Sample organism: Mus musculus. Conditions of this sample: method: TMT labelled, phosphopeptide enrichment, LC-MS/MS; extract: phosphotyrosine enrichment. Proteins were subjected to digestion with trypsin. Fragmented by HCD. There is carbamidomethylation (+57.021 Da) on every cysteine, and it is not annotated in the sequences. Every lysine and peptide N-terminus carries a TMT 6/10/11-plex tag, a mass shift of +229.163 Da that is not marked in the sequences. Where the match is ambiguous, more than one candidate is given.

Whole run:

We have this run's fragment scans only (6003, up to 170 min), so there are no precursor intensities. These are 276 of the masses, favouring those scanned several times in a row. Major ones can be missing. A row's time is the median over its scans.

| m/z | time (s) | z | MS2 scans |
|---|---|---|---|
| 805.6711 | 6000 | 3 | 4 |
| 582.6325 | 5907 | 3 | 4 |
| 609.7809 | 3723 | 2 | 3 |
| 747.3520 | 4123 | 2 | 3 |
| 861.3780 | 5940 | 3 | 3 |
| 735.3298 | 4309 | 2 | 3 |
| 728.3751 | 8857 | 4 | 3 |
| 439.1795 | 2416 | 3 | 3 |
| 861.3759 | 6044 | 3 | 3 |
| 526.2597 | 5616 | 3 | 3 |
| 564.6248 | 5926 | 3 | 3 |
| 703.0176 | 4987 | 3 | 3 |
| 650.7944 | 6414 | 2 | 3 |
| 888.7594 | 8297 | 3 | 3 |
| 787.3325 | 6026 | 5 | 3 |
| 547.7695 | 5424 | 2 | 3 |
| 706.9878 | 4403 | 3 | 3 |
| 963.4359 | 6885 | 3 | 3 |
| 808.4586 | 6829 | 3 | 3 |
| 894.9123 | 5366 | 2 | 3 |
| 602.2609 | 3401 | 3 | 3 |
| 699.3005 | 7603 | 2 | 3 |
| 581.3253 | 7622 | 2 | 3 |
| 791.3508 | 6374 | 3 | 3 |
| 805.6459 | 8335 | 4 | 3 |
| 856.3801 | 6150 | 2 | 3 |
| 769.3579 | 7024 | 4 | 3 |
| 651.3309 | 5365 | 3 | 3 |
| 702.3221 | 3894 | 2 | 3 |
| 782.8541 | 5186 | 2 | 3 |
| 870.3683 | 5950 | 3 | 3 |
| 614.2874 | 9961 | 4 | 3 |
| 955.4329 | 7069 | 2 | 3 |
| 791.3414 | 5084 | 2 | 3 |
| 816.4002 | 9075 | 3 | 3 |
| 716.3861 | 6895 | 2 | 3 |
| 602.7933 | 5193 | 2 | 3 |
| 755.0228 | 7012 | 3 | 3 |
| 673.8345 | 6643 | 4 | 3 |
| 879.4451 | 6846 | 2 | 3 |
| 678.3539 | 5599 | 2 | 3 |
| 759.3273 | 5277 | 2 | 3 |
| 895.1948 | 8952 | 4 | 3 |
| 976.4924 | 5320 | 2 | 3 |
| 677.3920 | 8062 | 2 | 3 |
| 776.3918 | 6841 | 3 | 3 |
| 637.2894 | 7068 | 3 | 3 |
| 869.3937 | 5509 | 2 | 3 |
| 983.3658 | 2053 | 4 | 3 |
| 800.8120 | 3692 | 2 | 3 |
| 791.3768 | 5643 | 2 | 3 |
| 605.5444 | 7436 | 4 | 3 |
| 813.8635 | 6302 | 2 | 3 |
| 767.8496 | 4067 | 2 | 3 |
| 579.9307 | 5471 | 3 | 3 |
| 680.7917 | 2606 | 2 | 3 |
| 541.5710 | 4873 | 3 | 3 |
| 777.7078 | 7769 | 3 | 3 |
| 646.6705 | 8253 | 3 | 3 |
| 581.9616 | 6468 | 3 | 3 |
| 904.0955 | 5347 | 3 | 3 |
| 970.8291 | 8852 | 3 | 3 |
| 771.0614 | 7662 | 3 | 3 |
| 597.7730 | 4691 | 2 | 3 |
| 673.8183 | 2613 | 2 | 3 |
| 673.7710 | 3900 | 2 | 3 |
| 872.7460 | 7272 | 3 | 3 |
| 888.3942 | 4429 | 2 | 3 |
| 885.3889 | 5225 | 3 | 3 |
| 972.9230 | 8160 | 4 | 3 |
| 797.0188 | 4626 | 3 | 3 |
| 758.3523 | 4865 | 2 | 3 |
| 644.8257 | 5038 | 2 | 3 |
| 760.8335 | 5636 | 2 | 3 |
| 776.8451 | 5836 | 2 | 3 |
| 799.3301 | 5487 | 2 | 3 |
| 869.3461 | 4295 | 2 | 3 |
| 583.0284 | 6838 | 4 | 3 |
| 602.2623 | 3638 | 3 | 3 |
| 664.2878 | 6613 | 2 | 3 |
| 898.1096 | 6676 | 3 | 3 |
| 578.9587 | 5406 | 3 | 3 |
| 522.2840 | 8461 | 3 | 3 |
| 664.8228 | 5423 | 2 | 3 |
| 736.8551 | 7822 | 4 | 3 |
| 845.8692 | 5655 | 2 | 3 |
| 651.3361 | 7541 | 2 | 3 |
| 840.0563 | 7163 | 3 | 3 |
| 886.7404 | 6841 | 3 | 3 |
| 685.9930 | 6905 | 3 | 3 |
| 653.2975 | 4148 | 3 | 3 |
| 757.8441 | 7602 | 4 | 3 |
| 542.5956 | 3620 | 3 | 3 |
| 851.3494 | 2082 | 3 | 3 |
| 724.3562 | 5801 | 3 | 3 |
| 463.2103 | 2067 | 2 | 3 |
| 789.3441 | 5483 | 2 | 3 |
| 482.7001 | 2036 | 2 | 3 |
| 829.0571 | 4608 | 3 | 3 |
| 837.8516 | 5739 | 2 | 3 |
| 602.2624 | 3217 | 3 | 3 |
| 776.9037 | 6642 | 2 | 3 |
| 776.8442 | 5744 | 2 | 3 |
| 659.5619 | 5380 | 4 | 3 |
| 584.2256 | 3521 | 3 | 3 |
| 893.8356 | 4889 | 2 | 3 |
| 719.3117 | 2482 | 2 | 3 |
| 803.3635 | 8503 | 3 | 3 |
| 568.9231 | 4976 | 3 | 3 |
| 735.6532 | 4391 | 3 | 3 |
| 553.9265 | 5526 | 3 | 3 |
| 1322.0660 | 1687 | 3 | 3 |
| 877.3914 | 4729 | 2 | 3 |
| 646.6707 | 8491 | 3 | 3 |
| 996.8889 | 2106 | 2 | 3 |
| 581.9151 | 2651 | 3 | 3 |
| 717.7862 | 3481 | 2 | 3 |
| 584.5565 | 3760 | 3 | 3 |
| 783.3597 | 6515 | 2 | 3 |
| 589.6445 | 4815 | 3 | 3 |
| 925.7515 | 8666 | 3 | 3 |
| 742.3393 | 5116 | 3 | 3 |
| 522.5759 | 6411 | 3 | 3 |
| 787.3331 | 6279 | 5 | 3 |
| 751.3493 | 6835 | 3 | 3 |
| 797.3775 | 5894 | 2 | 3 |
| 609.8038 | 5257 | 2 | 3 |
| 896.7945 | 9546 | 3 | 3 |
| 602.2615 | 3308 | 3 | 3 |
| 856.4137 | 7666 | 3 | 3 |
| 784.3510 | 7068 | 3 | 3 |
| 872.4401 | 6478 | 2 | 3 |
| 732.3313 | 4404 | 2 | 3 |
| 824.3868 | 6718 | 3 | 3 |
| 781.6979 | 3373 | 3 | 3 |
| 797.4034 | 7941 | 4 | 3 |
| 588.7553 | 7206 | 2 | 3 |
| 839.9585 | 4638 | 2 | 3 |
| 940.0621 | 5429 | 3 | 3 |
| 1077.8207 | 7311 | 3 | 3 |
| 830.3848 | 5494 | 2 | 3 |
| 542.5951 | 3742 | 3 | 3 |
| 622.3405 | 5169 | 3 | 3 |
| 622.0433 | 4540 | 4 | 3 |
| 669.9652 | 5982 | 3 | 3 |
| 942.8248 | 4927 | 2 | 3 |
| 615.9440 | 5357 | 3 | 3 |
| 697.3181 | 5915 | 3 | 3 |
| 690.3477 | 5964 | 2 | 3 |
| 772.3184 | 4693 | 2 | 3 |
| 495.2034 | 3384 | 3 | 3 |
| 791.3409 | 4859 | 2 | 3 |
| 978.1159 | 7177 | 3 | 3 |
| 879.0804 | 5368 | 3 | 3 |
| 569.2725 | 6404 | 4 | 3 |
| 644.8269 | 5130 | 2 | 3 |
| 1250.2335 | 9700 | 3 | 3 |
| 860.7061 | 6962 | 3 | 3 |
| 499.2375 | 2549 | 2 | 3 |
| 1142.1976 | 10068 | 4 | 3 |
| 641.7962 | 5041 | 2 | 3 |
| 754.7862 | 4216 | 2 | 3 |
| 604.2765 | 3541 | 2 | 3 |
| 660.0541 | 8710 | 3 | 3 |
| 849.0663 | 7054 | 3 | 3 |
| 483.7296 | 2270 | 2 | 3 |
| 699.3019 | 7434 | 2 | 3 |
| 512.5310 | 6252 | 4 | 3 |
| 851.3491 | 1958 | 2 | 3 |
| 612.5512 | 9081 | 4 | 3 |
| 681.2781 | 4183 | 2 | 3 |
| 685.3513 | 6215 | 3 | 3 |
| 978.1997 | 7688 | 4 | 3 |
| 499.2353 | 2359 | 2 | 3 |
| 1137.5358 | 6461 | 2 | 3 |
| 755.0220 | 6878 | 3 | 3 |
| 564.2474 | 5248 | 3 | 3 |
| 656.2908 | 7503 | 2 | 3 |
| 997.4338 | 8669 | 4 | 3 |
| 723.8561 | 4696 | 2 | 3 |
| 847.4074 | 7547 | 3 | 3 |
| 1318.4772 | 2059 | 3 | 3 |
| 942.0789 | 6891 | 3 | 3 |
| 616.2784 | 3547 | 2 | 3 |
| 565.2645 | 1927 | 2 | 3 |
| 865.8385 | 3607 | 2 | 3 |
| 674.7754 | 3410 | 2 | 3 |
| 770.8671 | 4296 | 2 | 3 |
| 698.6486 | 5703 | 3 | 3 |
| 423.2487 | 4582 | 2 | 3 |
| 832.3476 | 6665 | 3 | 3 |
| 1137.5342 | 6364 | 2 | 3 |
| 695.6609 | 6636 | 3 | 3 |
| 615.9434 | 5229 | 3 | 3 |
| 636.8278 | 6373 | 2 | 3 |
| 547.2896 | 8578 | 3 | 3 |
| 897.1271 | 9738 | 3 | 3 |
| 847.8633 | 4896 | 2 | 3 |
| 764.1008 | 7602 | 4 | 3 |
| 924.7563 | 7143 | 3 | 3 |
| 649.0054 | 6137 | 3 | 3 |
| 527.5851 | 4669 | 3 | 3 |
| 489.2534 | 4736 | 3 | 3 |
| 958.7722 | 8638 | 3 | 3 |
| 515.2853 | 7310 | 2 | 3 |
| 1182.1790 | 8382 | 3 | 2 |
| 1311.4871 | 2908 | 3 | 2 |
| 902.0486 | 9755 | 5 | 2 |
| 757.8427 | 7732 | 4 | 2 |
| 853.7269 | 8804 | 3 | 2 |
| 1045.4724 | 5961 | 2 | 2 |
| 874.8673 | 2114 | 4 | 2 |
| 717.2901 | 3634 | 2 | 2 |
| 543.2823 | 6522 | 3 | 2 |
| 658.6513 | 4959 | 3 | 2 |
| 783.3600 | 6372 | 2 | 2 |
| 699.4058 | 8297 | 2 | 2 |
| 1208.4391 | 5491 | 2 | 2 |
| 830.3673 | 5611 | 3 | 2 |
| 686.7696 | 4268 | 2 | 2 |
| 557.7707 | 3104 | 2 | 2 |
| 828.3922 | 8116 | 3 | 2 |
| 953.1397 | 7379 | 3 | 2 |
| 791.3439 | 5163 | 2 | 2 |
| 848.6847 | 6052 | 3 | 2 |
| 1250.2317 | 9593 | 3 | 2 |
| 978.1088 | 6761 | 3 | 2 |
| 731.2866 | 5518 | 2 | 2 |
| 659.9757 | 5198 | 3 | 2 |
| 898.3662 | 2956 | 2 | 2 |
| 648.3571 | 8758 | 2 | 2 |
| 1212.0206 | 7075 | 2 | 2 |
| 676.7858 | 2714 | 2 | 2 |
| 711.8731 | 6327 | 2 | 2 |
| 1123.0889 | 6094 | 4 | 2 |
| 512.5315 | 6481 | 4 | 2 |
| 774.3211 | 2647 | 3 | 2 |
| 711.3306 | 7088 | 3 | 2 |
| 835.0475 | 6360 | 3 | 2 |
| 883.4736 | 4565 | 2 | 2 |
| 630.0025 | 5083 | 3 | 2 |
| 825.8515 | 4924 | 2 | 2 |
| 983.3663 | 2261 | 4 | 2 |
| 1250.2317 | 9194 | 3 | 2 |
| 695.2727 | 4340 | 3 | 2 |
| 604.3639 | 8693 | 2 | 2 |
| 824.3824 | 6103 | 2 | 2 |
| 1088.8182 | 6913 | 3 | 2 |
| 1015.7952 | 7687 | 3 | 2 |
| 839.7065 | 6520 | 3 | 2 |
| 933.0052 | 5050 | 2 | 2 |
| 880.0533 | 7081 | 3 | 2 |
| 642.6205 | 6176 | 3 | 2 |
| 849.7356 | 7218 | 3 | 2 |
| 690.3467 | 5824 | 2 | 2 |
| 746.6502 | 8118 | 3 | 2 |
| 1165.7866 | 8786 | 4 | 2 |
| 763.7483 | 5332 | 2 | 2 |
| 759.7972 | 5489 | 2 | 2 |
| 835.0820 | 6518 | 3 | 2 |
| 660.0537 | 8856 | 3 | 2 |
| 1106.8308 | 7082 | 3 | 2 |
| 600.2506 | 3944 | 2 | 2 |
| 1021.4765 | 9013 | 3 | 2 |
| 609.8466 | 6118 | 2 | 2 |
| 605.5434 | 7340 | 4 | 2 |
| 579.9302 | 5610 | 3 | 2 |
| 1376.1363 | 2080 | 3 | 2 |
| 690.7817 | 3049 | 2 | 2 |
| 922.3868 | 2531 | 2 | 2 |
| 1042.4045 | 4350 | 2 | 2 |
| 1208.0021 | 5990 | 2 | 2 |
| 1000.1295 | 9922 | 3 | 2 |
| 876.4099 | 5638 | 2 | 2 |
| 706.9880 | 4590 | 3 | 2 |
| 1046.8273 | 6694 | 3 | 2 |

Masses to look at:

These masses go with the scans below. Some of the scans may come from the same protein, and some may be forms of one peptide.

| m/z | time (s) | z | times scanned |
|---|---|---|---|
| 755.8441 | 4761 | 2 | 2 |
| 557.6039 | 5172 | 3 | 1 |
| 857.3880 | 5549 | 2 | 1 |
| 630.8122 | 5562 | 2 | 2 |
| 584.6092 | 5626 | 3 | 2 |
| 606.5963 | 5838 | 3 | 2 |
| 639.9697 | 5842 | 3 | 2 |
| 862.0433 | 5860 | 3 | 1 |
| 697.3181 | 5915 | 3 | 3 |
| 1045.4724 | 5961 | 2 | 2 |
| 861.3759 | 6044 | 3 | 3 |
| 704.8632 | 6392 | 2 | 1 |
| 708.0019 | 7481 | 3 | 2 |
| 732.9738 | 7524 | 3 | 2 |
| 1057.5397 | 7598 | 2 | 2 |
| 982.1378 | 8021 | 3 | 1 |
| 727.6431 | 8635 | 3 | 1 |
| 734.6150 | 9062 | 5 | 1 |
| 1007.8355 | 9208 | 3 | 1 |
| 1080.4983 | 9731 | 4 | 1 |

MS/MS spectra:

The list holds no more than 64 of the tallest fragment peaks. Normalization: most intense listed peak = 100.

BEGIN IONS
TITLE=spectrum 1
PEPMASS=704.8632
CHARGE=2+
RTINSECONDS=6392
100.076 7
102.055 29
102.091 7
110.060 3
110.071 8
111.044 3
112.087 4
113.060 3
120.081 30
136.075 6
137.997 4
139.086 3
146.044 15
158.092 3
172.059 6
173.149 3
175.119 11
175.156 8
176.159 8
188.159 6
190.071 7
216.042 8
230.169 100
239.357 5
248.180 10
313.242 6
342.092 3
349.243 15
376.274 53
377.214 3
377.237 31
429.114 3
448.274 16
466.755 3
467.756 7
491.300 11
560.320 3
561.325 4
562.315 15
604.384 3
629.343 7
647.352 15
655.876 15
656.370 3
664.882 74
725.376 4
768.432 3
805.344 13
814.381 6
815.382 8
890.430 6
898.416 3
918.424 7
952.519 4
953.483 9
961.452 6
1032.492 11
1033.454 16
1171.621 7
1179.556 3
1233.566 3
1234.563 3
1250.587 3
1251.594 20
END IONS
Likeliest peptide: FANY(ph)IDK
ID confidence: almost certain
Alternative assignments: none in contention
Identified fragments:
whole tag 230.169
y1 376.274
b1 377.237
immonium F 120.081
b2 448.274
b6 1033.454
prec-H3PO4++ 655.876
b3 562.315
a1 349.243
b4 805.344
y6 1032.492
y2 491.300
immonium Y(ph) 216.042
b5 918.424
a5 890.430
immonium Y 136.075
y5 961.452
y3 604.384
ANY(ph) internal 429.114

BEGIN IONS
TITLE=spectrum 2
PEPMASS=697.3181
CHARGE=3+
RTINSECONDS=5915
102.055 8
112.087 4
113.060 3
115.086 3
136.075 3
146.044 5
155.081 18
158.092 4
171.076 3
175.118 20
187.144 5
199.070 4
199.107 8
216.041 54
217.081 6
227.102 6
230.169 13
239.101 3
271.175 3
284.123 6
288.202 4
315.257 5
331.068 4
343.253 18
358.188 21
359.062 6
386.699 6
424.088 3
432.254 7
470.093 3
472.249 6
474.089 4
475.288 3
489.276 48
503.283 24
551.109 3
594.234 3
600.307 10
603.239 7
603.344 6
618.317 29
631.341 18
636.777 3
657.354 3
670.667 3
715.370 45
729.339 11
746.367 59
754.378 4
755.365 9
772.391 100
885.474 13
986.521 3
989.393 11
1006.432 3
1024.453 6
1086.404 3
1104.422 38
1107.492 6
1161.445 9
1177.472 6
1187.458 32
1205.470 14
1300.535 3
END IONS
Likeliest peptide: LCQDY(ph)DTIGPEGGSLR
ID confidence: almost certain
Alternative assignments: none in contention
Identified fragments:
y8 772.391
b4 746.367
immonium Y(ph) 216.041
y5 489.276
y7 715.370
b6 1104.422
b7-H2O 1187.458
y6 618.317
b2 503.283
y7++ 358.188
y1 175.118
b1 343.253
b3 631.341
GP internal 155.081
b7 1205.470
y9 885.474
whole tag 230.169
b5 989.393
b4-NH3 729.339
y6-H2O 600.307
y8-NH3 755.365
immonium E 102.055
PE-CO internal 199.107
y4 432.254
PE internal 227.102
GPE internal 284.123
a3 603.344
DT internal 217.081
a7 1177.472
y5-NH3 472.249
y8++ 386.699
DY(ph) internal 359.062
a1 315.257
immonium R-NH3 112.087
DY(ph)D internal 474.089
y1-NH3 158.092
DT-H2O internal 199.070
y2 288.202
y8-H2O 754.378
DY(ph)-CO internal 331.068
immonium Y 136.075
y2-NH3 271.175
a2 475.288
b8-H2O 1300.535
y10 986.521
b6-H2O 1086.404

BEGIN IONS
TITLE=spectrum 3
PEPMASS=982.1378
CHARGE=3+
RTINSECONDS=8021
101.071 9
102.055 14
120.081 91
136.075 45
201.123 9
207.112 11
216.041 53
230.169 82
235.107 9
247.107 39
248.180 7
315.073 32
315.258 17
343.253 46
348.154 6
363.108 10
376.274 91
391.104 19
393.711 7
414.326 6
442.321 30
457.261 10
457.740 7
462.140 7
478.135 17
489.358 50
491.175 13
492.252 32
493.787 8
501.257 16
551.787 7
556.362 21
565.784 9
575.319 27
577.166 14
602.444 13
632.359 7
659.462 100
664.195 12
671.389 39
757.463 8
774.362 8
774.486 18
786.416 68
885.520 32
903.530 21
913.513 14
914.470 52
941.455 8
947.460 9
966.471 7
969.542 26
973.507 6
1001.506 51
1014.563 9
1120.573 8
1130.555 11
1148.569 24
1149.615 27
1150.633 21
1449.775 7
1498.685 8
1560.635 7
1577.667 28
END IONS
Likeliest peptide: no peptide assigned

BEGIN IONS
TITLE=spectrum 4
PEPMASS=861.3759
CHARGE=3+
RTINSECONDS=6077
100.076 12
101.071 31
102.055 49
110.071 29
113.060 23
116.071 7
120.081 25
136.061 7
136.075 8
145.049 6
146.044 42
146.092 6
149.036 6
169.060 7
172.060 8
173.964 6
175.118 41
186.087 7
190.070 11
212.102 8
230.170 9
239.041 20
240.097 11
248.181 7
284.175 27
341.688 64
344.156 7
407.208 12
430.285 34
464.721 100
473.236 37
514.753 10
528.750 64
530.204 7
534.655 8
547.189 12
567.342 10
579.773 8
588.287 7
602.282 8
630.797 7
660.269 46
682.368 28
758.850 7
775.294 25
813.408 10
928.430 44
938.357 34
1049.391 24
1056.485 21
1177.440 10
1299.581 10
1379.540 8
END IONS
Likeliest peptide: TVHDMDQFGQQQYDIY(ph)ER
ID confidence: almost certain
Alternative assignments: none in contention
Identified fragments:
b6++ 464.721
b7++ 528.750
b4++ 341.688
immonium E 102.055
y4 660.269
b6 928.430
y1 175.118
y6 938.357
b2 430.285
immonium Q 101.071
immonium H 110.071
b4 682.368
b3++ 284.175
y5 775.294
immonium F 120.081
y7-NH3 1049.391
b7 1056.485
b5++ 407.208
y3 547.189
b3 567.342
y8-NH3 1177.440
b5 813.408
whole tag 230.170
immonium Y 136.075
y10 1379.540
b8++ 602.282
b9++ 630.797
b11++ 758.850
GQ internal 186.087

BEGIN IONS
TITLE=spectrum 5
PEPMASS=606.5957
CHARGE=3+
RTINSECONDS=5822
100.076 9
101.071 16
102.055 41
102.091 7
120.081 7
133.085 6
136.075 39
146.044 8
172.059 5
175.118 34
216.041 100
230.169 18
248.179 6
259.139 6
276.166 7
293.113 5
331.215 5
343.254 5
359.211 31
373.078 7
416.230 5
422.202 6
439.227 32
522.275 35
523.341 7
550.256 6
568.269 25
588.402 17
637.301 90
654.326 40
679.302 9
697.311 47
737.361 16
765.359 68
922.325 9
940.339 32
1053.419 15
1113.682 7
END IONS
Likeliest peptide: EYDQLY(ph)EEYTR
ID confidence: almost certain
Alternative assignments: none in contention
Identified fragments:
immonium Y(ph) 216.041
b3 637.301
b4 765.359
y5 697.311
immonium E 102.055
immonium Y 136.075
b2 522.275
y1 175.118
y6 940.339
y3 439.227
b1 359.211
y4 568.269
whole tag 230.169
a4 737.361
immonium Q 101.071
y7 1053.419
y5-H2O 679.302
y6-H2O 922.325
Y(ph)E internal 373.078
y2 276.166
y3-NH3 422.202
y2-NH3 259.139
y4-H2O 550.256
EY internal 293.113
a1 331.215

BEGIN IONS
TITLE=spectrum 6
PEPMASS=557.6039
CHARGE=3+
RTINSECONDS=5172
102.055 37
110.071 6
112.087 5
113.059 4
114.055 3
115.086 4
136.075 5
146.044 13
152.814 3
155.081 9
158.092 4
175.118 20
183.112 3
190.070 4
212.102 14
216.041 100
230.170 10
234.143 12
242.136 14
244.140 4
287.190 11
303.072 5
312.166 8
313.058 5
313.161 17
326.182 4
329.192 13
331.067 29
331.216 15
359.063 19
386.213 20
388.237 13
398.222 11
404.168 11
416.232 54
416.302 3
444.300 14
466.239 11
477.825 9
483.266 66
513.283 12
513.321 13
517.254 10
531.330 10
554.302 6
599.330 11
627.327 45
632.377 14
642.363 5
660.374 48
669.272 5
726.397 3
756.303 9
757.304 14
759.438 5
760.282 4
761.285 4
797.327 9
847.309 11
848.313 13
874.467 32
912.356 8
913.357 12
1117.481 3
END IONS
Likeliest peptide: TLSEVDY(ph)APGPGR
ID confidence: almost certain
Alternative assignments: none in contention
Identified fragments:
immonium Y(ph) 216.041
y5 483.266
b4 660.374
immonium E 102.055
b6 874.467
y4 386.213
y1 175.118
b1 331.216
b2 444.300
y5++ 242.136
a4 632.377
GPG internal 212.102
b3-H2O 513.321
y3 329.192
y5-NH3 466.239
b3 531.330
whole tag 230.170
y7 797.327
y8 912.356
y3-NH3 312.166
y6 554.302
immonium R-NH3 112.087
b5 759.438
immonium Y 136.075
b4-H2O 642.363
y1-NH3 158.092
a2 416.302

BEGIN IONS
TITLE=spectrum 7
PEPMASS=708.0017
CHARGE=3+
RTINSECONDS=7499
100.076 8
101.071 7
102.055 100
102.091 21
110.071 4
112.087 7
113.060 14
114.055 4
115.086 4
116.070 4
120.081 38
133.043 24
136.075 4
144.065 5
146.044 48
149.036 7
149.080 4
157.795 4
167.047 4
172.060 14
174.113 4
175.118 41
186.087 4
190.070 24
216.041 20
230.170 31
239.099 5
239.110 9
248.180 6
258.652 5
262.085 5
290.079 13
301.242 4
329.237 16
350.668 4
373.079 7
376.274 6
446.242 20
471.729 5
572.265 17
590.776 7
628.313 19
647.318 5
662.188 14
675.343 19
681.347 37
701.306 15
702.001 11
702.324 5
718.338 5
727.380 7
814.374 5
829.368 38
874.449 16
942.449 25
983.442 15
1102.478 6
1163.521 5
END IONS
Likeliest peptide: VY(ph)EQLCEFVEANRR
ID confidence: almost certain
Alternative assignments: none in contention
Identified fragments:
immonium E 102.055
y1 175.118
immonium F 120.081
b4 829.368
whole tag 230.170
b5 942.449
immonium C(cam) 133.043
y7++ 446.242
immonium Y(ph) 216.041
prec-H3PO4+++ 675.343
y5-NH3 628.313
b2 572.265
y7-NH3 874.449
b1 329.237
b3 701.306
prec-H2O+++ 702.001
immonium Q 101.071
y9++ 590.776
y6-NH3 727.380
immonium R-NH3 112.087
b6 1102.478
y4++ 258.652
prec-NH3+++ 702.324
y9-NH3 1163.521
y10++ 647.318
a1 301.242
immonium Y 136.075

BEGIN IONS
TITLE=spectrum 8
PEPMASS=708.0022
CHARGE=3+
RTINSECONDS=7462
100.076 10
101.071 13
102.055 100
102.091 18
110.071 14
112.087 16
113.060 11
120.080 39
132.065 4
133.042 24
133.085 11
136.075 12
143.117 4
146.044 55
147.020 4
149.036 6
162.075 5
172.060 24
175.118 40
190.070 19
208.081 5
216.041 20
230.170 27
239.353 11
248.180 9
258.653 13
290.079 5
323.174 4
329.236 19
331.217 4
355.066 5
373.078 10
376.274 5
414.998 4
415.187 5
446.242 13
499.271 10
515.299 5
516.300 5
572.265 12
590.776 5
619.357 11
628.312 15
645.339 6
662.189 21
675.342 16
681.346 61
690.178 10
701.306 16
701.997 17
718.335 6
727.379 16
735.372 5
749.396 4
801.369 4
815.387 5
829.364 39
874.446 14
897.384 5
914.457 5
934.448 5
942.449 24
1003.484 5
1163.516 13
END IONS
The same precursor as scan 7. Recurring here: that scan's b2, b3, b4, b5, y1, y4++, y7++ and y9++.
Likeliest peptide: VY(ph)EQLCEFVEANRR
ID confidence: almost certain
Alternative assignments: none in contention
Identified fragments:
immonium E 102.055
y1 175.118
b4 829.364
immonium F 120.080
whole tag 230.170
b5 942.449
immonium C(cam) 133.042
immonium Y(ph) 216.041
b1 329.236
prec-H2O+++ 701.997
immonium R-NH3 112.087
b3 701.306
y6-NH3 727.379
prec-H3PO4+++ 675.342
y5-NH3 628.312
y7-NH3 874.446
y7++ 446.242
y9-NH3 1163.516
immonium Q 101.071
y4++ 258.653
immonium Y 136.075
b2 572.265
y4-NH3 499.271
y5 645.339
y8-NH3 1003.484
a5 914.457
y4 516.300
y13++ 897.384
y9++ 590.776
y2 331.217
y5++ 323.174
a4 801.369

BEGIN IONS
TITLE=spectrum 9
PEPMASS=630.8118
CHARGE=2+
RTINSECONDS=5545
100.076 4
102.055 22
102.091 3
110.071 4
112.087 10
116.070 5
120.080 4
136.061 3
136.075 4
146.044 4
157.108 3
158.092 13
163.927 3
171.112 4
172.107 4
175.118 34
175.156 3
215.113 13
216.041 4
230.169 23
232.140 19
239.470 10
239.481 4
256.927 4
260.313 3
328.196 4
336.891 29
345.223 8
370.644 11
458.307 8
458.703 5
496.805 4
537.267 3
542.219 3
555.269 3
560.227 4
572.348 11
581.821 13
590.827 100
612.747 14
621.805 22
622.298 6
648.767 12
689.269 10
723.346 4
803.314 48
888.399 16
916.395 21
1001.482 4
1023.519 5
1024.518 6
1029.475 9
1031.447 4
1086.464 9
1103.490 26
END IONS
Likeliest peptide: SY(ph)ENLLGR
ID confidence: almost certain
Alternative assignments: none in contention
Identified fragments:
b4 803.314
y1 175.118
whole tag 230.169
immonium E 102.055
prec-H2O++ 621.805
b5 916.395
y2 232.140
a5 888.399
y2-NH3 215.113
y1-NH3 158.092
prec-H3PO4++ 581.821
y5 572.348
b3 689.269
immonium R-NH3 112.087
b6 1029.475
y3 345.223
y4 458.307
prec-NH3++ 622.298
a6 1001.482
b2 560.227
immonium Y 136.075
y3-NH3 328.196
immonium Y(ph) 216.041
LG internal 171.112
y1-H2O 157.108
b2-H2O 542.219

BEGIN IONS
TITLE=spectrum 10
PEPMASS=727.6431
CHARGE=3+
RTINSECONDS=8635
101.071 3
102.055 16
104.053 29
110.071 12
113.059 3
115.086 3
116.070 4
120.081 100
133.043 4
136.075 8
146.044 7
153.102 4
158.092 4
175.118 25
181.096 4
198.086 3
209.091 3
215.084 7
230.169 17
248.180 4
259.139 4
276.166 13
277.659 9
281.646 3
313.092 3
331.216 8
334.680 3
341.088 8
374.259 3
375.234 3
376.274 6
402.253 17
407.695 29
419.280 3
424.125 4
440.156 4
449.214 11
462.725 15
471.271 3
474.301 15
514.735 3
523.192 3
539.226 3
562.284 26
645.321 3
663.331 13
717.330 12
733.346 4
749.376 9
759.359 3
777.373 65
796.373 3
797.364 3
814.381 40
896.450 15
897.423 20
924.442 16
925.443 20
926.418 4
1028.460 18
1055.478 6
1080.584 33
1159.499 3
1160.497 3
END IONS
Likeliest peptide: TACTNFMMT(ph)PY(ph)VVTR
ID confidence: almost certain
Alternative assignments: none in contention
Identified fragments:
immonium F 120.081
b5 777.373
y6 814.381
y6++ 407.695
immonium M 104.053
b3 562.284
y1 175.118
y7-H3PO4 897.423
y8-H3PO4 1028.460
whole tag 230.169
b2 402.253
b6 924.442
a6 896.450
y4 474.301
y2 276.166
b4 663.331
y5 717.330
y7-H3PO4++ 449.214
a5 749.376
PY(ph) internal 341.088
b1 331.216
immonium Y 136.075
b7 1055.478
y2-NH3 259.139
immonium C(cam) 133.043
PY(ph)V internal 440.156
y1-NH3 158.092
y3 375.234
y9-H3PO4 isotope 1160.497
a2 374.259
CTNF internal 523.192
b4-H2O 645.321
PY(ph)-CO internal 313.092
PY(ph)VV internal 539.226
b5-H2O 759.359
y9-H3PO4 1159.499
y6-H2O 796.373
y8-H3PO4++ 514.735

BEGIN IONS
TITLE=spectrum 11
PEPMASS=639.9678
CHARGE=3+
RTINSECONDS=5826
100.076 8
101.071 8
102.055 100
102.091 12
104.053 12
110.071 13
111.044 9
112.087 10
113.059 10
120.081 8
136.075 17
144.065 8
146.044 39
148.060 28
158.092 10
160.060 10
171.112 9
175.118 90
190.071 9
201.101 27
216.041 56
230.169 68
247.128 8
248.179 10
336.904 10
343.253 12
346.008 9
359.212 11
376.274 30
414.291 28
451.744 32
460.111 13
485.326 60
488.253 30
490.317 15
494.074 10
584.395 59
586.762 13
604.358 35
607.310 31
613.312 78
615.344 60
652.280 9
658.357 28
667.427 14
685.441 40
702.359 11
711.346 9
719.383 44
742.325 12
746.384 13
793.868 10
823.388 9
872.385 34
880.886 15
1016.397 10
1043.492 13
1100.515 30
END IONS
Likeliest peptide: EELGY(ph)DRMPTLER
ID confidence: almost certain
Alternative assignments: none in contention
Identified fragments:
immonium E 102.055
y1 175.118
whole tag 230.169
y5 615.344
immonium Y(ph) 216.041
b12++ 872.385
y7++ 451.744
prec-H3PO4+++ 607.310
b2 488.253
b4 658.357
immonium Y 136.075
b7++ 586.762
y6 746.384
immonium M 104.053
b10-H2O++ 742.325
b1 359.212
y1-NH3 158.092
immonium R-NH3 112.087
b8++ 652.280

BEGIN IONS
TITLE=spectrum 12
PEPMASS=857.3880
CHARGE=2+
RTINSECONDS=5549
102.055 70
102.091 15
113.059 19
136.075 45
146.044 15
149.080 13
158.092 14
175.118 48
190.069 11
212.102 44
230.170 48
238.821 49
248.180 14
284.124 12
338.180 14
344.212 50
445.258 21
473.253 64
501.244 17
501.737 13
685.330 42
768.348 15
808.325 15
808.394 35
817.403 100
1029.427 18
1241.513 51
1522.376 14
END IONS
Likeliest peptide: NEPDY(ph)ATLYYR
ID confidence: highly likely
Alternative assignments: NEPDYAT(ph)LYYR - less likely
The fragments leave the site open.
Identified fragments, taking the likeliest candidate:
immonium E 102.055
b2 473.253
y9 1241.513
b1 344.212
y1 175.118
whole tag 230.170
immonium Y 136.075
b4 685.330
prec-H3PO4++ 808.394
a2 445.258
y7 1029.427
y3 501.244
y1-NH3 158.092
y2 338.180

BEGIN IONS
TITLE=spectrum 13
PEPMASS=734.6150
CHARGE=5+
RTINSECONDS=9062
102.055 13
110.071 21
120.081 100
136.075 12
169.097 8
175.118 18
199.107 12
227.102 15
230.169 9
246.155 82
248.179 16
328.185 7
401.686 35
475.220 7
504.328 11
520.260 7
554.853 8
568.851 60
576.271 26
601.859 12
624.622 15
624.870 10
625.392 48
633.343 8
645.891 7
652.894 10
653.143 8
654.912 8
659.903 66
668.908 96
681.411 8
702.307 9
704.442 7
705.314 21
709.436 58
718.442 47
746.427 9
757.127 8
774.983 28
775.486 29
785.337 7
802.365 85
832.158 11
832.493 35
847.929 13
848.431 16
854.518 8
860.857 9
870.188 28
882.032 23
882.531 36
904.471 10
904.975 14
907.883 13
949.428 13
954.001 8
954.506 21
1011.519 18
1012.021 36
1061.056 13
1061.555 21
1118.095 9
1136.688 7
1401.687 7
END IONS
Likeliest peptide: LRPLVQAELSVLVDVLHRPELLFPENTDAR
ID confidence: almost certain
Alternative assignments: none in contention
Identified fragments:
immonium F 120.081
b10++ 668.908
y7 802.365
y2 246.155
b10-H2O++ 659.903
b8++ 568.851
b11-H2O++ 709.436
b9++ 625.392
b11++ 718.442
b14++ isotope 882.531
y17++ isotope 1012.021
y7++ 401.686
b12++ isotope 775.486
b12++ 774.983
y5 576.271
b14++ 882.032
immonium H 110.071
y18++ isotope 1061.555
y6 705.314
y25+++ 954.506
y1 175.118
y17++ 1011.519
y14++ isotope 848.431
PE internal 227.102
y15++ isotope 904.975
y18++ 1061.056
y14++ 847.929
immonium E 102.055
y8 949.428
PE-CO internal 199.107
b20+++ 832.158
b7++ 504.328
y15++ 904.471
whole tag 230.169
y16++ 954.001
LVD internal 328.185
y8++ 475.220
HRPE internal 520.260
b8 1136.688
y7-NH3 785.337
y12 1401.687

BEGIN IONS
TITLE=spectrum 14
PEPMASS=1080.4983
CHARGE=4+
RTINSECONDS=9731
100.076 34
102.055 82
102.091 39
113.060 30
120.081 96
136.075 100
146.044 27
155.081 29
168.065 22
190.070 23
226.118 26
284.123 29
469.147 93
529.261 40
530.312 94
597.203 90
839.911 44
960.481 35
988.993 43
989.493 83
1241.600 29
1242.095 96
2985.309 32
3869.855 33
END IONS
Likeliest peptide: no peptide assigned

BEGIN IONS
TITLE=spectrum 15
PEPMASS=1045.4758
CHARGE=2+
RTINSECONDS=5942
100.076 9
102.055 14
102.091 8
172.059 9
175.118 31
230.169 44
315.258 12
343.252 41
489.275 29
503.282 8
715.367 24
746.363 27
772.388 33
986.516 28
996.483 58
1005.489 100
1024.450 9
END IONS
The same neutral mass as scan 2, at another charge and at about the same time. The peaks in common include scan 2's b1, b2, b4, y1, y5, y7, y8 and y10.
Likeliest peptide: LCQDY(ph)DTIGPEGGSLR
ID confidence: highly likely
Alternative assignments: LCQDYDT(ph)IGPEGGSLR - less likely
The fragments leave the site open.
Identified fragments, taking the likeliest candidate:
prec-H3PO4++ 996.483
whole tag 230.169
b1 343.252
y8 772.388
y1 175.118
y5 489.275
y10 986.516
b4 746.363
y7 715.367
immonium E 102.055
a1 315.258
b2 503.282

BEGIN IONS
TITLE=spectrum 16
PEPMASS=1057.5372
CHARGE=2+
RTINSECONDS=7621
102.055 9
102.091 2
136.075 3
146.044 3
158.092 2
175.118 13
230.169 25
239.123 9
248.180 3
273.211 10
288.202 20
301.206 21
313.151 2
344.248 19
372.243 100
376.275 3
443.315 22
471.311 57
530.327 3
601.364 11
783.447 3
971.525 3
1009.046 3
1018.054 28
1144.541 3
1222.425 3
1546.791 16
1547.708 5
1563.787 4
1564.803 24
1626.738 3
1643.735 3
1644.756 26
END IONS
Likeliest peptide: AAVPSGASTGIY(ph)EALELR
ID confidence: highly likely
Alternative assignments: none in contention
Identified fragments:
b2 372.243
b3 471.311
whole tag 230.169
a3 443.315
b1 301.206
y2 288.202
a2 344.248
y1 175.118
y5 601.364
a1 273.211
immonium E 102.055
y15-NH3 1626.738
y4 530.327
b9 971.525
b7 783.447
immonium Y 136.075
PSGA internal 313.151
y1-NH3 158.092

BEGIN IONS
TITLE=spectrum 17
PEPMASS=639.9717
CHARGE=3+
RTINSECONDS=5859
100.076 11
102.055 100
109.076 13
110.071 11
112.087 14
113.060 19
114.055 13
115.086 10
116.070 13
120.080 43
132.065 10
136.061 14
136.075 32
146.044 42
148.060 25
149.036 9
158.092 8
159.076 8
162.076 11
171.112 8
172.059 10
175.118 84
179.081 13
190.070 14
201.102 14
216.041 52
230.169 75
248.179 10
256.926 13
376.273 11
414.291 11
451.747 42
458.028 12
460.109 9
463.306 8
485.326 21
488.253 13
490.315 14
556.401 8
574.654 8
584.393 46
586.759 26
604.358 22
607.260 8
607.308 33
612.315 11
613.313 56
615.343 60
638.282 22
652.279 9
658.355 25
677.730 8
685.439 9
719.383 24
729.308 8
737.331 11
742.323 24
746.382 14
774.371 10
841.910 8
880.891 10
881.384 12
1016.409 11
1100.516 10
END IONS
The same precursor as scan 11. Shared peaks include that scan's b2, b4, b7++, b8++, y1, y5, y6 and y7++.
Likeliest peptide: EELGY(ph)DRMPTLER
ID confidence: highly likely
Alternative assignments: none in contention
Identified fragments:
immonium E 102.055
y1 175.118
whole tag 230.169
y5 615.343
immonium Y(ph) 216.041
y7++ 451.747
prec-H3PO4+++ 607.308
immonium Y 136.075
b7++ 586.759
b4 658.355
b10-H2O++ 742.323
immonium R-NH3 112.087
y6 746.382
b2 488.253
b6 1016.409
b8++ 652.279
y1-NH3 158.092

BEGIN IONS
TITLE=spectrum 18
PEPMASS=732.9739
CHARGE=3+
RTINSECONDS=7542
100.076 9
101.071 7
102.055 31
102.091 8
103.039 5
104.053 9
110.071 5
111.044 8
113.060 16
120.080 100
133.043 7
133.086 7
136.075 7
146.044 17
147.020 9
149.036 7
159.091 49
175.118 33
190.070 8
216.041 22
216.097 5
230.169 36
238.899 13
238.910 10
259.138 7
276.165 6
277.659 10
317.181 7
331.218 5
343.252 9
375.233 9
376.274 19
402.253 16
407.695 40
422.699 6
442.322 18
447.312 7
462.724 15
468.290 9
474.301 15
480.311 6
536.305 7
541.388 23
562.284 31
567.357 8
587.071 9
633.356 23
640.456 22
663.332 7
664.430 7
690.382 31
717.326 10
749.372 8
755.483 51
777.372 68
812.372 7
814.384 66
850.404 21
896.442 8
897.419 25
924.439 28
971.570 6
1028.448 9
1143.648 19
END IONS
Compared with scan 10, the neutral mass is about 15.99 Da heavier. Shared peaks include scan 10's b6, y1, y2, y3, y4, y5, y6 and y6++.
Likeliest peptide: TACTNFM(ox)MT(ph)PY(ph)VVTR
ID confidence: more likely than not
Alternative assignments: TACTNFMM(ox)T(ph)PY(ph)VVTR - less likely
The fragments leave the site open.
Identified fragments, taking the likeliest candidate:
immonium F 120.080
b5 777.372
y6 814.384
y6++ 407.695
whole tag 230.169
y1 175.118
b3 562.284
b6 924.439
y7-H3PO4 897.419
immonium Y(ph) 216.041
b2 402.253
y4 474.301
y5 717.326
immonium M 104.053
y8-H3PO4 1028.448
y3 375.233
a6 896.442
immonium C(cam) 133.043
immonium Y 136.075
y2-NH3 259.138
b4 663.332
y2 276.165
b1 331.218
TN internal 216.097

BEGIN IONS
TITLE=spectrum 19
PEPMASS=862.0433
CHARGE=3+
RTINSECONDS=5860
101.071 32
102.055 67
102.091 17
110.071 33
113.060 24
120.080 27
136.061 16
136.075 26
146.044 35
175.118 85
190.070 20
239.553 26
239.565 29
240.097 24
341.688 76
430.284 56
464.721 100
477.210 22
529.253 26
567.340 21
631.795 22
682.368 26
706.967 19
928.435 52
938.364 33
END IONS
Likeliest peptide: TVHDMDQFGQQQY(ph)DIYER with an M+2 precursor
ID confidence: about even
Alternative assignments: TVHDMDQFGQQQYDIY(ph)ER with an M+2 precursor - about even
The fragments leave the site open.
Identified fragments, taking the likeliest candidate:
b6++ 464.721
y1 175.118
b4++ 341.688
immonium E 102.055
b2 430.284
b6 928.435
y6 938.364
immonium H 110.071
immonium Q 101.071
immonium F 120.080
immonium Y 136.075
b4 682.368
b3 567.340

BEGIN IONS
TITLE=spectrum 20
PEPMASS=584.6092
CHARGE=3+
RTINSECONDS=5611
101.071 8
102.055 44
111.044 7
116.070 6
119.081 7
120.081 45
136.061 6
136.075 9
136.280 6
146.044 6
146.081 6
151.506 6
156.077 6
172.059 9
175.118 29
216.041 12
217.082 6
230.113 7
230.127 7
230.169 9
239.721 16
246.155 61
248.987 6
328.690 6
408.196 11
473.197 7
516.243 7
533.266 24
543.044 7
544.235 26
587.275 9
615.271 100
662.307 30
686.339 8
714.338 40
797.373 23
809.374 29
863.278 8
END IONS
Likeliest peptide: Y(ph)AAVTQFEATDAR
ID confidence: almost certain
Alternative assignments: none in contention
Identified fragments:
b3 615.271
y2 246.155
immonium F 120.081
immonium E 102.055
b4 714.338
y6 662.307
y7 809.374
y1 175.118
b2 544.235
y5 533.266
b5-H2O 797.373
immonium Y(ph) 216.041
a3 587.275
immonium Y 136.075
whole tag 230.169
immonium Q 101.071
a4 686.339
a2 516.243
TQ internal 230.113
b1 473.197
TD internal 217.082

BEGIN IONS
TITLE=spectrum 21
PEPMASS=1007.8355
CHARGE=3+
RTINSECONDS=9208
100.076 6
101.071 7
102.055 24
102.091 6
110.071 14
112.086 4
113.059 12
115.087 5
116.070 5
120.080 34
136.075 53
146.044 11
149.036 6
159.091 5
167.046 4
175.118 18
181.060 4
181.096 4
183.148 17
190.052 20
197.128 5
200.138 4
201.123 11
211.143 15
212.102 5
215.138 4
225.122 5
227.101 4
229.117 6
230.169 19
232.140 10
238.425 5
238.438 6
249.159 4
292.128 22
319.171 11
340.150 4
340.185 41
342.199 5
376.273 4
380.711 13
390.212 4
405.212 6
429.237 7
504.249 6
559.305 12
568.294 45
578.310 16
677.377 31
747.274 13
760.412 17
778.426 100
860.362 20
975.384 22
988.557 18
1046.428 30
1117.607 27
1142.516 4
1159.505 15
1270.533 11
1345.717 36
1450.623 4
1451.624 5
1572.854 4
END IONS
Likeliest peptide: YGQVTPLEIDILYQLADLY(ph)NASGR
ID confidence: almost certain
Alternative assignments: none in contention
Identified fragments:
b5 778.426
immonium Y 136.075
PLEID internal 568.294
PLE internal 340.185
b10 1345.717
b4 677.377
y9 1046.428
b8 1117.607
immonium E 102.055
YQ internal 292.128
y8 975.384
y7 860.362
whole tag 230.169
b7 988.557
y1 175.118
PL-CO internal 183.148
b5-H2O 760.412
b3 578.310
y10 1159.505
PL internal 211.143
y6 747.274
VT internal 201.123
y11-NH3 1270.533
y3 319.171
y2 232.140
immonium Q 101.071
LYQ internal 405.212
ID internal 229.117
y5 504.249
IDI internal 342.199
y12 isotope 1451.624
y12 1450.623
y4 390.212
immonium R-NH3 112.086

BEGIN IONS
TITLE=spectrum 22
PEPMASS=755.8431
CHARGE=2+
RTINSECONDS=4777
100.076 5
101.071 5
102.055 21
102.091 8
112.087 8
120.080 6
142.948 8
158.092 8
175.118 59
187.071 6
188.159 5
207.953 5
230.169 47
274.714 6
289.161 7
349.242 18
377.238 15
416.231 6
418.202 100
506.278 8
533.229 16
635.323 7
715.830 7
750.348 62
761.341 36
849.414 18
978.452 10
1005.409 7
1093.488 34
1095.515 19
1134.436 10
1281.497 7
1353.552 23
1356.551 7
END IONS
Likeliest peptide: FEEDVEDGGER
ID confidence: almost certain
Alternative assignments: none in contention
Identified fragments:
y4 418.202
b4 750.348
y1 175.118
whole tag 230.169
y7 761.341
b7 1093.488
immonium E 102.055
b5 849.414
a1 349.242
y5 533.229
b1 377.238
y10 1134.436
b6 978.452
b2 506.278
y1-NH3 158.092
immonium R-NH3 112.087
y9 1005.409
b3 635.323
GE internal 187.071
immonium F 120.080

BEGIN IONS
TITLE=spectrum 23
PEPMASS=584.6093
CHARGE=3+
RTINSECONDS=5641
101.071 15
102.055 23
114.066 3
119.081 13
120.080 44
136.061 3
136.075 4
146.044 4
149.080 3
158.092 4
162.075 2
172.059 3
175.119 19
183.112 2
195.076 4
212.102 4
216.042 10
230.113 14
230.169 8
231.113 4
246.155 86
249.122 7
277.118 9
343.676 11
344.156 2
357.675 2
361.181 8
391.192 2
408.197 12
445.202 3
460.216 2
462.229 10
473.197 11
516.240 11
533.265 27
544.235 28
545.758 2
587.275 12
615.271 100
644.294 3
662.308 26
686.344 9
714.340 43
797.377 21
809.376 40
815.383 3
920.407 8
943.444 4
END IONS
The same precursor as scan 20. Shared peaks include scan 20's b2, b3, b4, y1, y2, y5, y6 and y7.
Likeliest peptide: Y(ph)AAVTQFEATDAR
ID confidence: almost certain
Alternative assignments: none in contention
Identified fragments:
b3 615.271
y2 246.155
immonium F 120.080
b4 714.340
y7 809.376
b2 544.235
y5 533.265
y6 662.308
immonium E 102.055
b5-H2O 797.377
y1 175.119
immonium Q 101.071
TQ internal 230.113
a3 587.275
b1 473.197
a2 516.240
immonium Y(ph) 216.042
y4 462.229
FE internal 277.118
a4 686.344
y8-NH3 920.407
whole tag 230.169
y3 361.181
FE-CO internal 249.122
immonium Y 136.075
TQ-H2O internal 212.102
y1-NH3 158.092
b6 943.444
a1 445.202
b5 815.383
y6-H2O 644.294
y3-NH3 344.156
y8-H2O++ 460.216

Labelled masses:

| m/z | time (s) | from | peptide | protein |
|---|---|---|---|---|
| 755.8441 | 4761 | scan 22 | FEEDVEDGGER | Slc4a10 (or a close relative) |
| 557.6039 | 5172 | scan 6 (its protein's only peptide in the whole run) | TLSEVDY(ph)APGPGR | Inppl1 (rests on one peptide) |
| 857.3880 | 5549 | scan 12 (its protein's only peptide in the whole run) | NEPDY(ph)ATLYYR (site uncertain) | N4bp3 (rests on one peptide) |
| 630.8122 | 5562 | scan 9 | SY(ph)ENLLGR | Ajm1 |
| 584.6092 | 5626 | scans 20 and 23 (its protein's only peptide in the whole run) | Y(ph)AAVTQFEATDAR | Npepps (rests on one peptide) |
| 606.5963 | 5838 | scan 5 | EYDQLY(ph)EEYTR | Pik3r2 |
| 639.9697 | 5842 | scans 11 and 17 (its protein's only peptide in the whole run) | EELGY(ph)DRMPTLER | Mlc1 (rests on one peptide) |
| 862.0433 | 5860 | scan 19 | TVHDMDQFGQQQY(ph)DIYER with an M+2 precursor (site uncertain) | Pkp4 |
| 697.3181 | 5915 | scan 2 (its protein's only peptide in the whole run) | LCQDY(ph)DTIGPEGGSLR | Ank1 (rests on one peptide) |
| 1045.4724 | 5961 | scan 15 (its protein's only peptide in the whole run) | LCQDY(ph)DTIGPEGGSLR (site uncertain) | Ank1 (rests on one peptide) |
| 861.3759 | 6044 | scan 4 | TVHDMDQFGQQQYDIY(ph)ER | Pkp4 |
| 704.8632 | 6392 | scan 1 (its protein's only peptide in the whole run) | FANY(ph)IDK | Vim (rests on one peptide) |
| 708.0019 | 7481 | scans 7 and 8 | VY(ph)EQLCEFVEANRR | Ajm1 |
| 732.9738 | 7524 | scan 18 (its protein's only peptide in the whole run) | TACTNFM(ox)MT(ph)PY(ph)VVTR (site uncertain) | Mapk9 (rests on one peptide) |
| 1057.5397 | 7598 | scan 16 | AAVPSGASTGIY(ph)EALELR | Eno1 (or a close relative) |
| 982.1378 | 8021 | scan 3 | unknown | - |
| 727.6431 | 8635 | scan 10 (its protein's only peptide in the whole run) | TACTNFMMT(ph)PY(ph)VVTR | Mapk9 (rests on one peptide) |
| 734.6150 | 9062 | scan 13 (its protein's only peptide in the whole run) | LRPLVQAELSVLVDVLHRPELLFPENTDAR | Itpr1 (rests on one peptide) |
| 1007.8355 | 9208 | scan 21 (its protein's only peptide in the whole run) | YGQVTPLEIDILYQLADLY(ph)NASGR | Slc25a12 (rests on one peptide) |
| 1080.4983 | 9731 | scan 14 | unknown | - |

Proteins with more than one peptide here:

- Scans 7, 8 and 9: 2 peptides of Apical junction component 1 homolog (Ajm1, A2AJA9). These scans cover residues 468-475 and 918-931 of its 974 residues.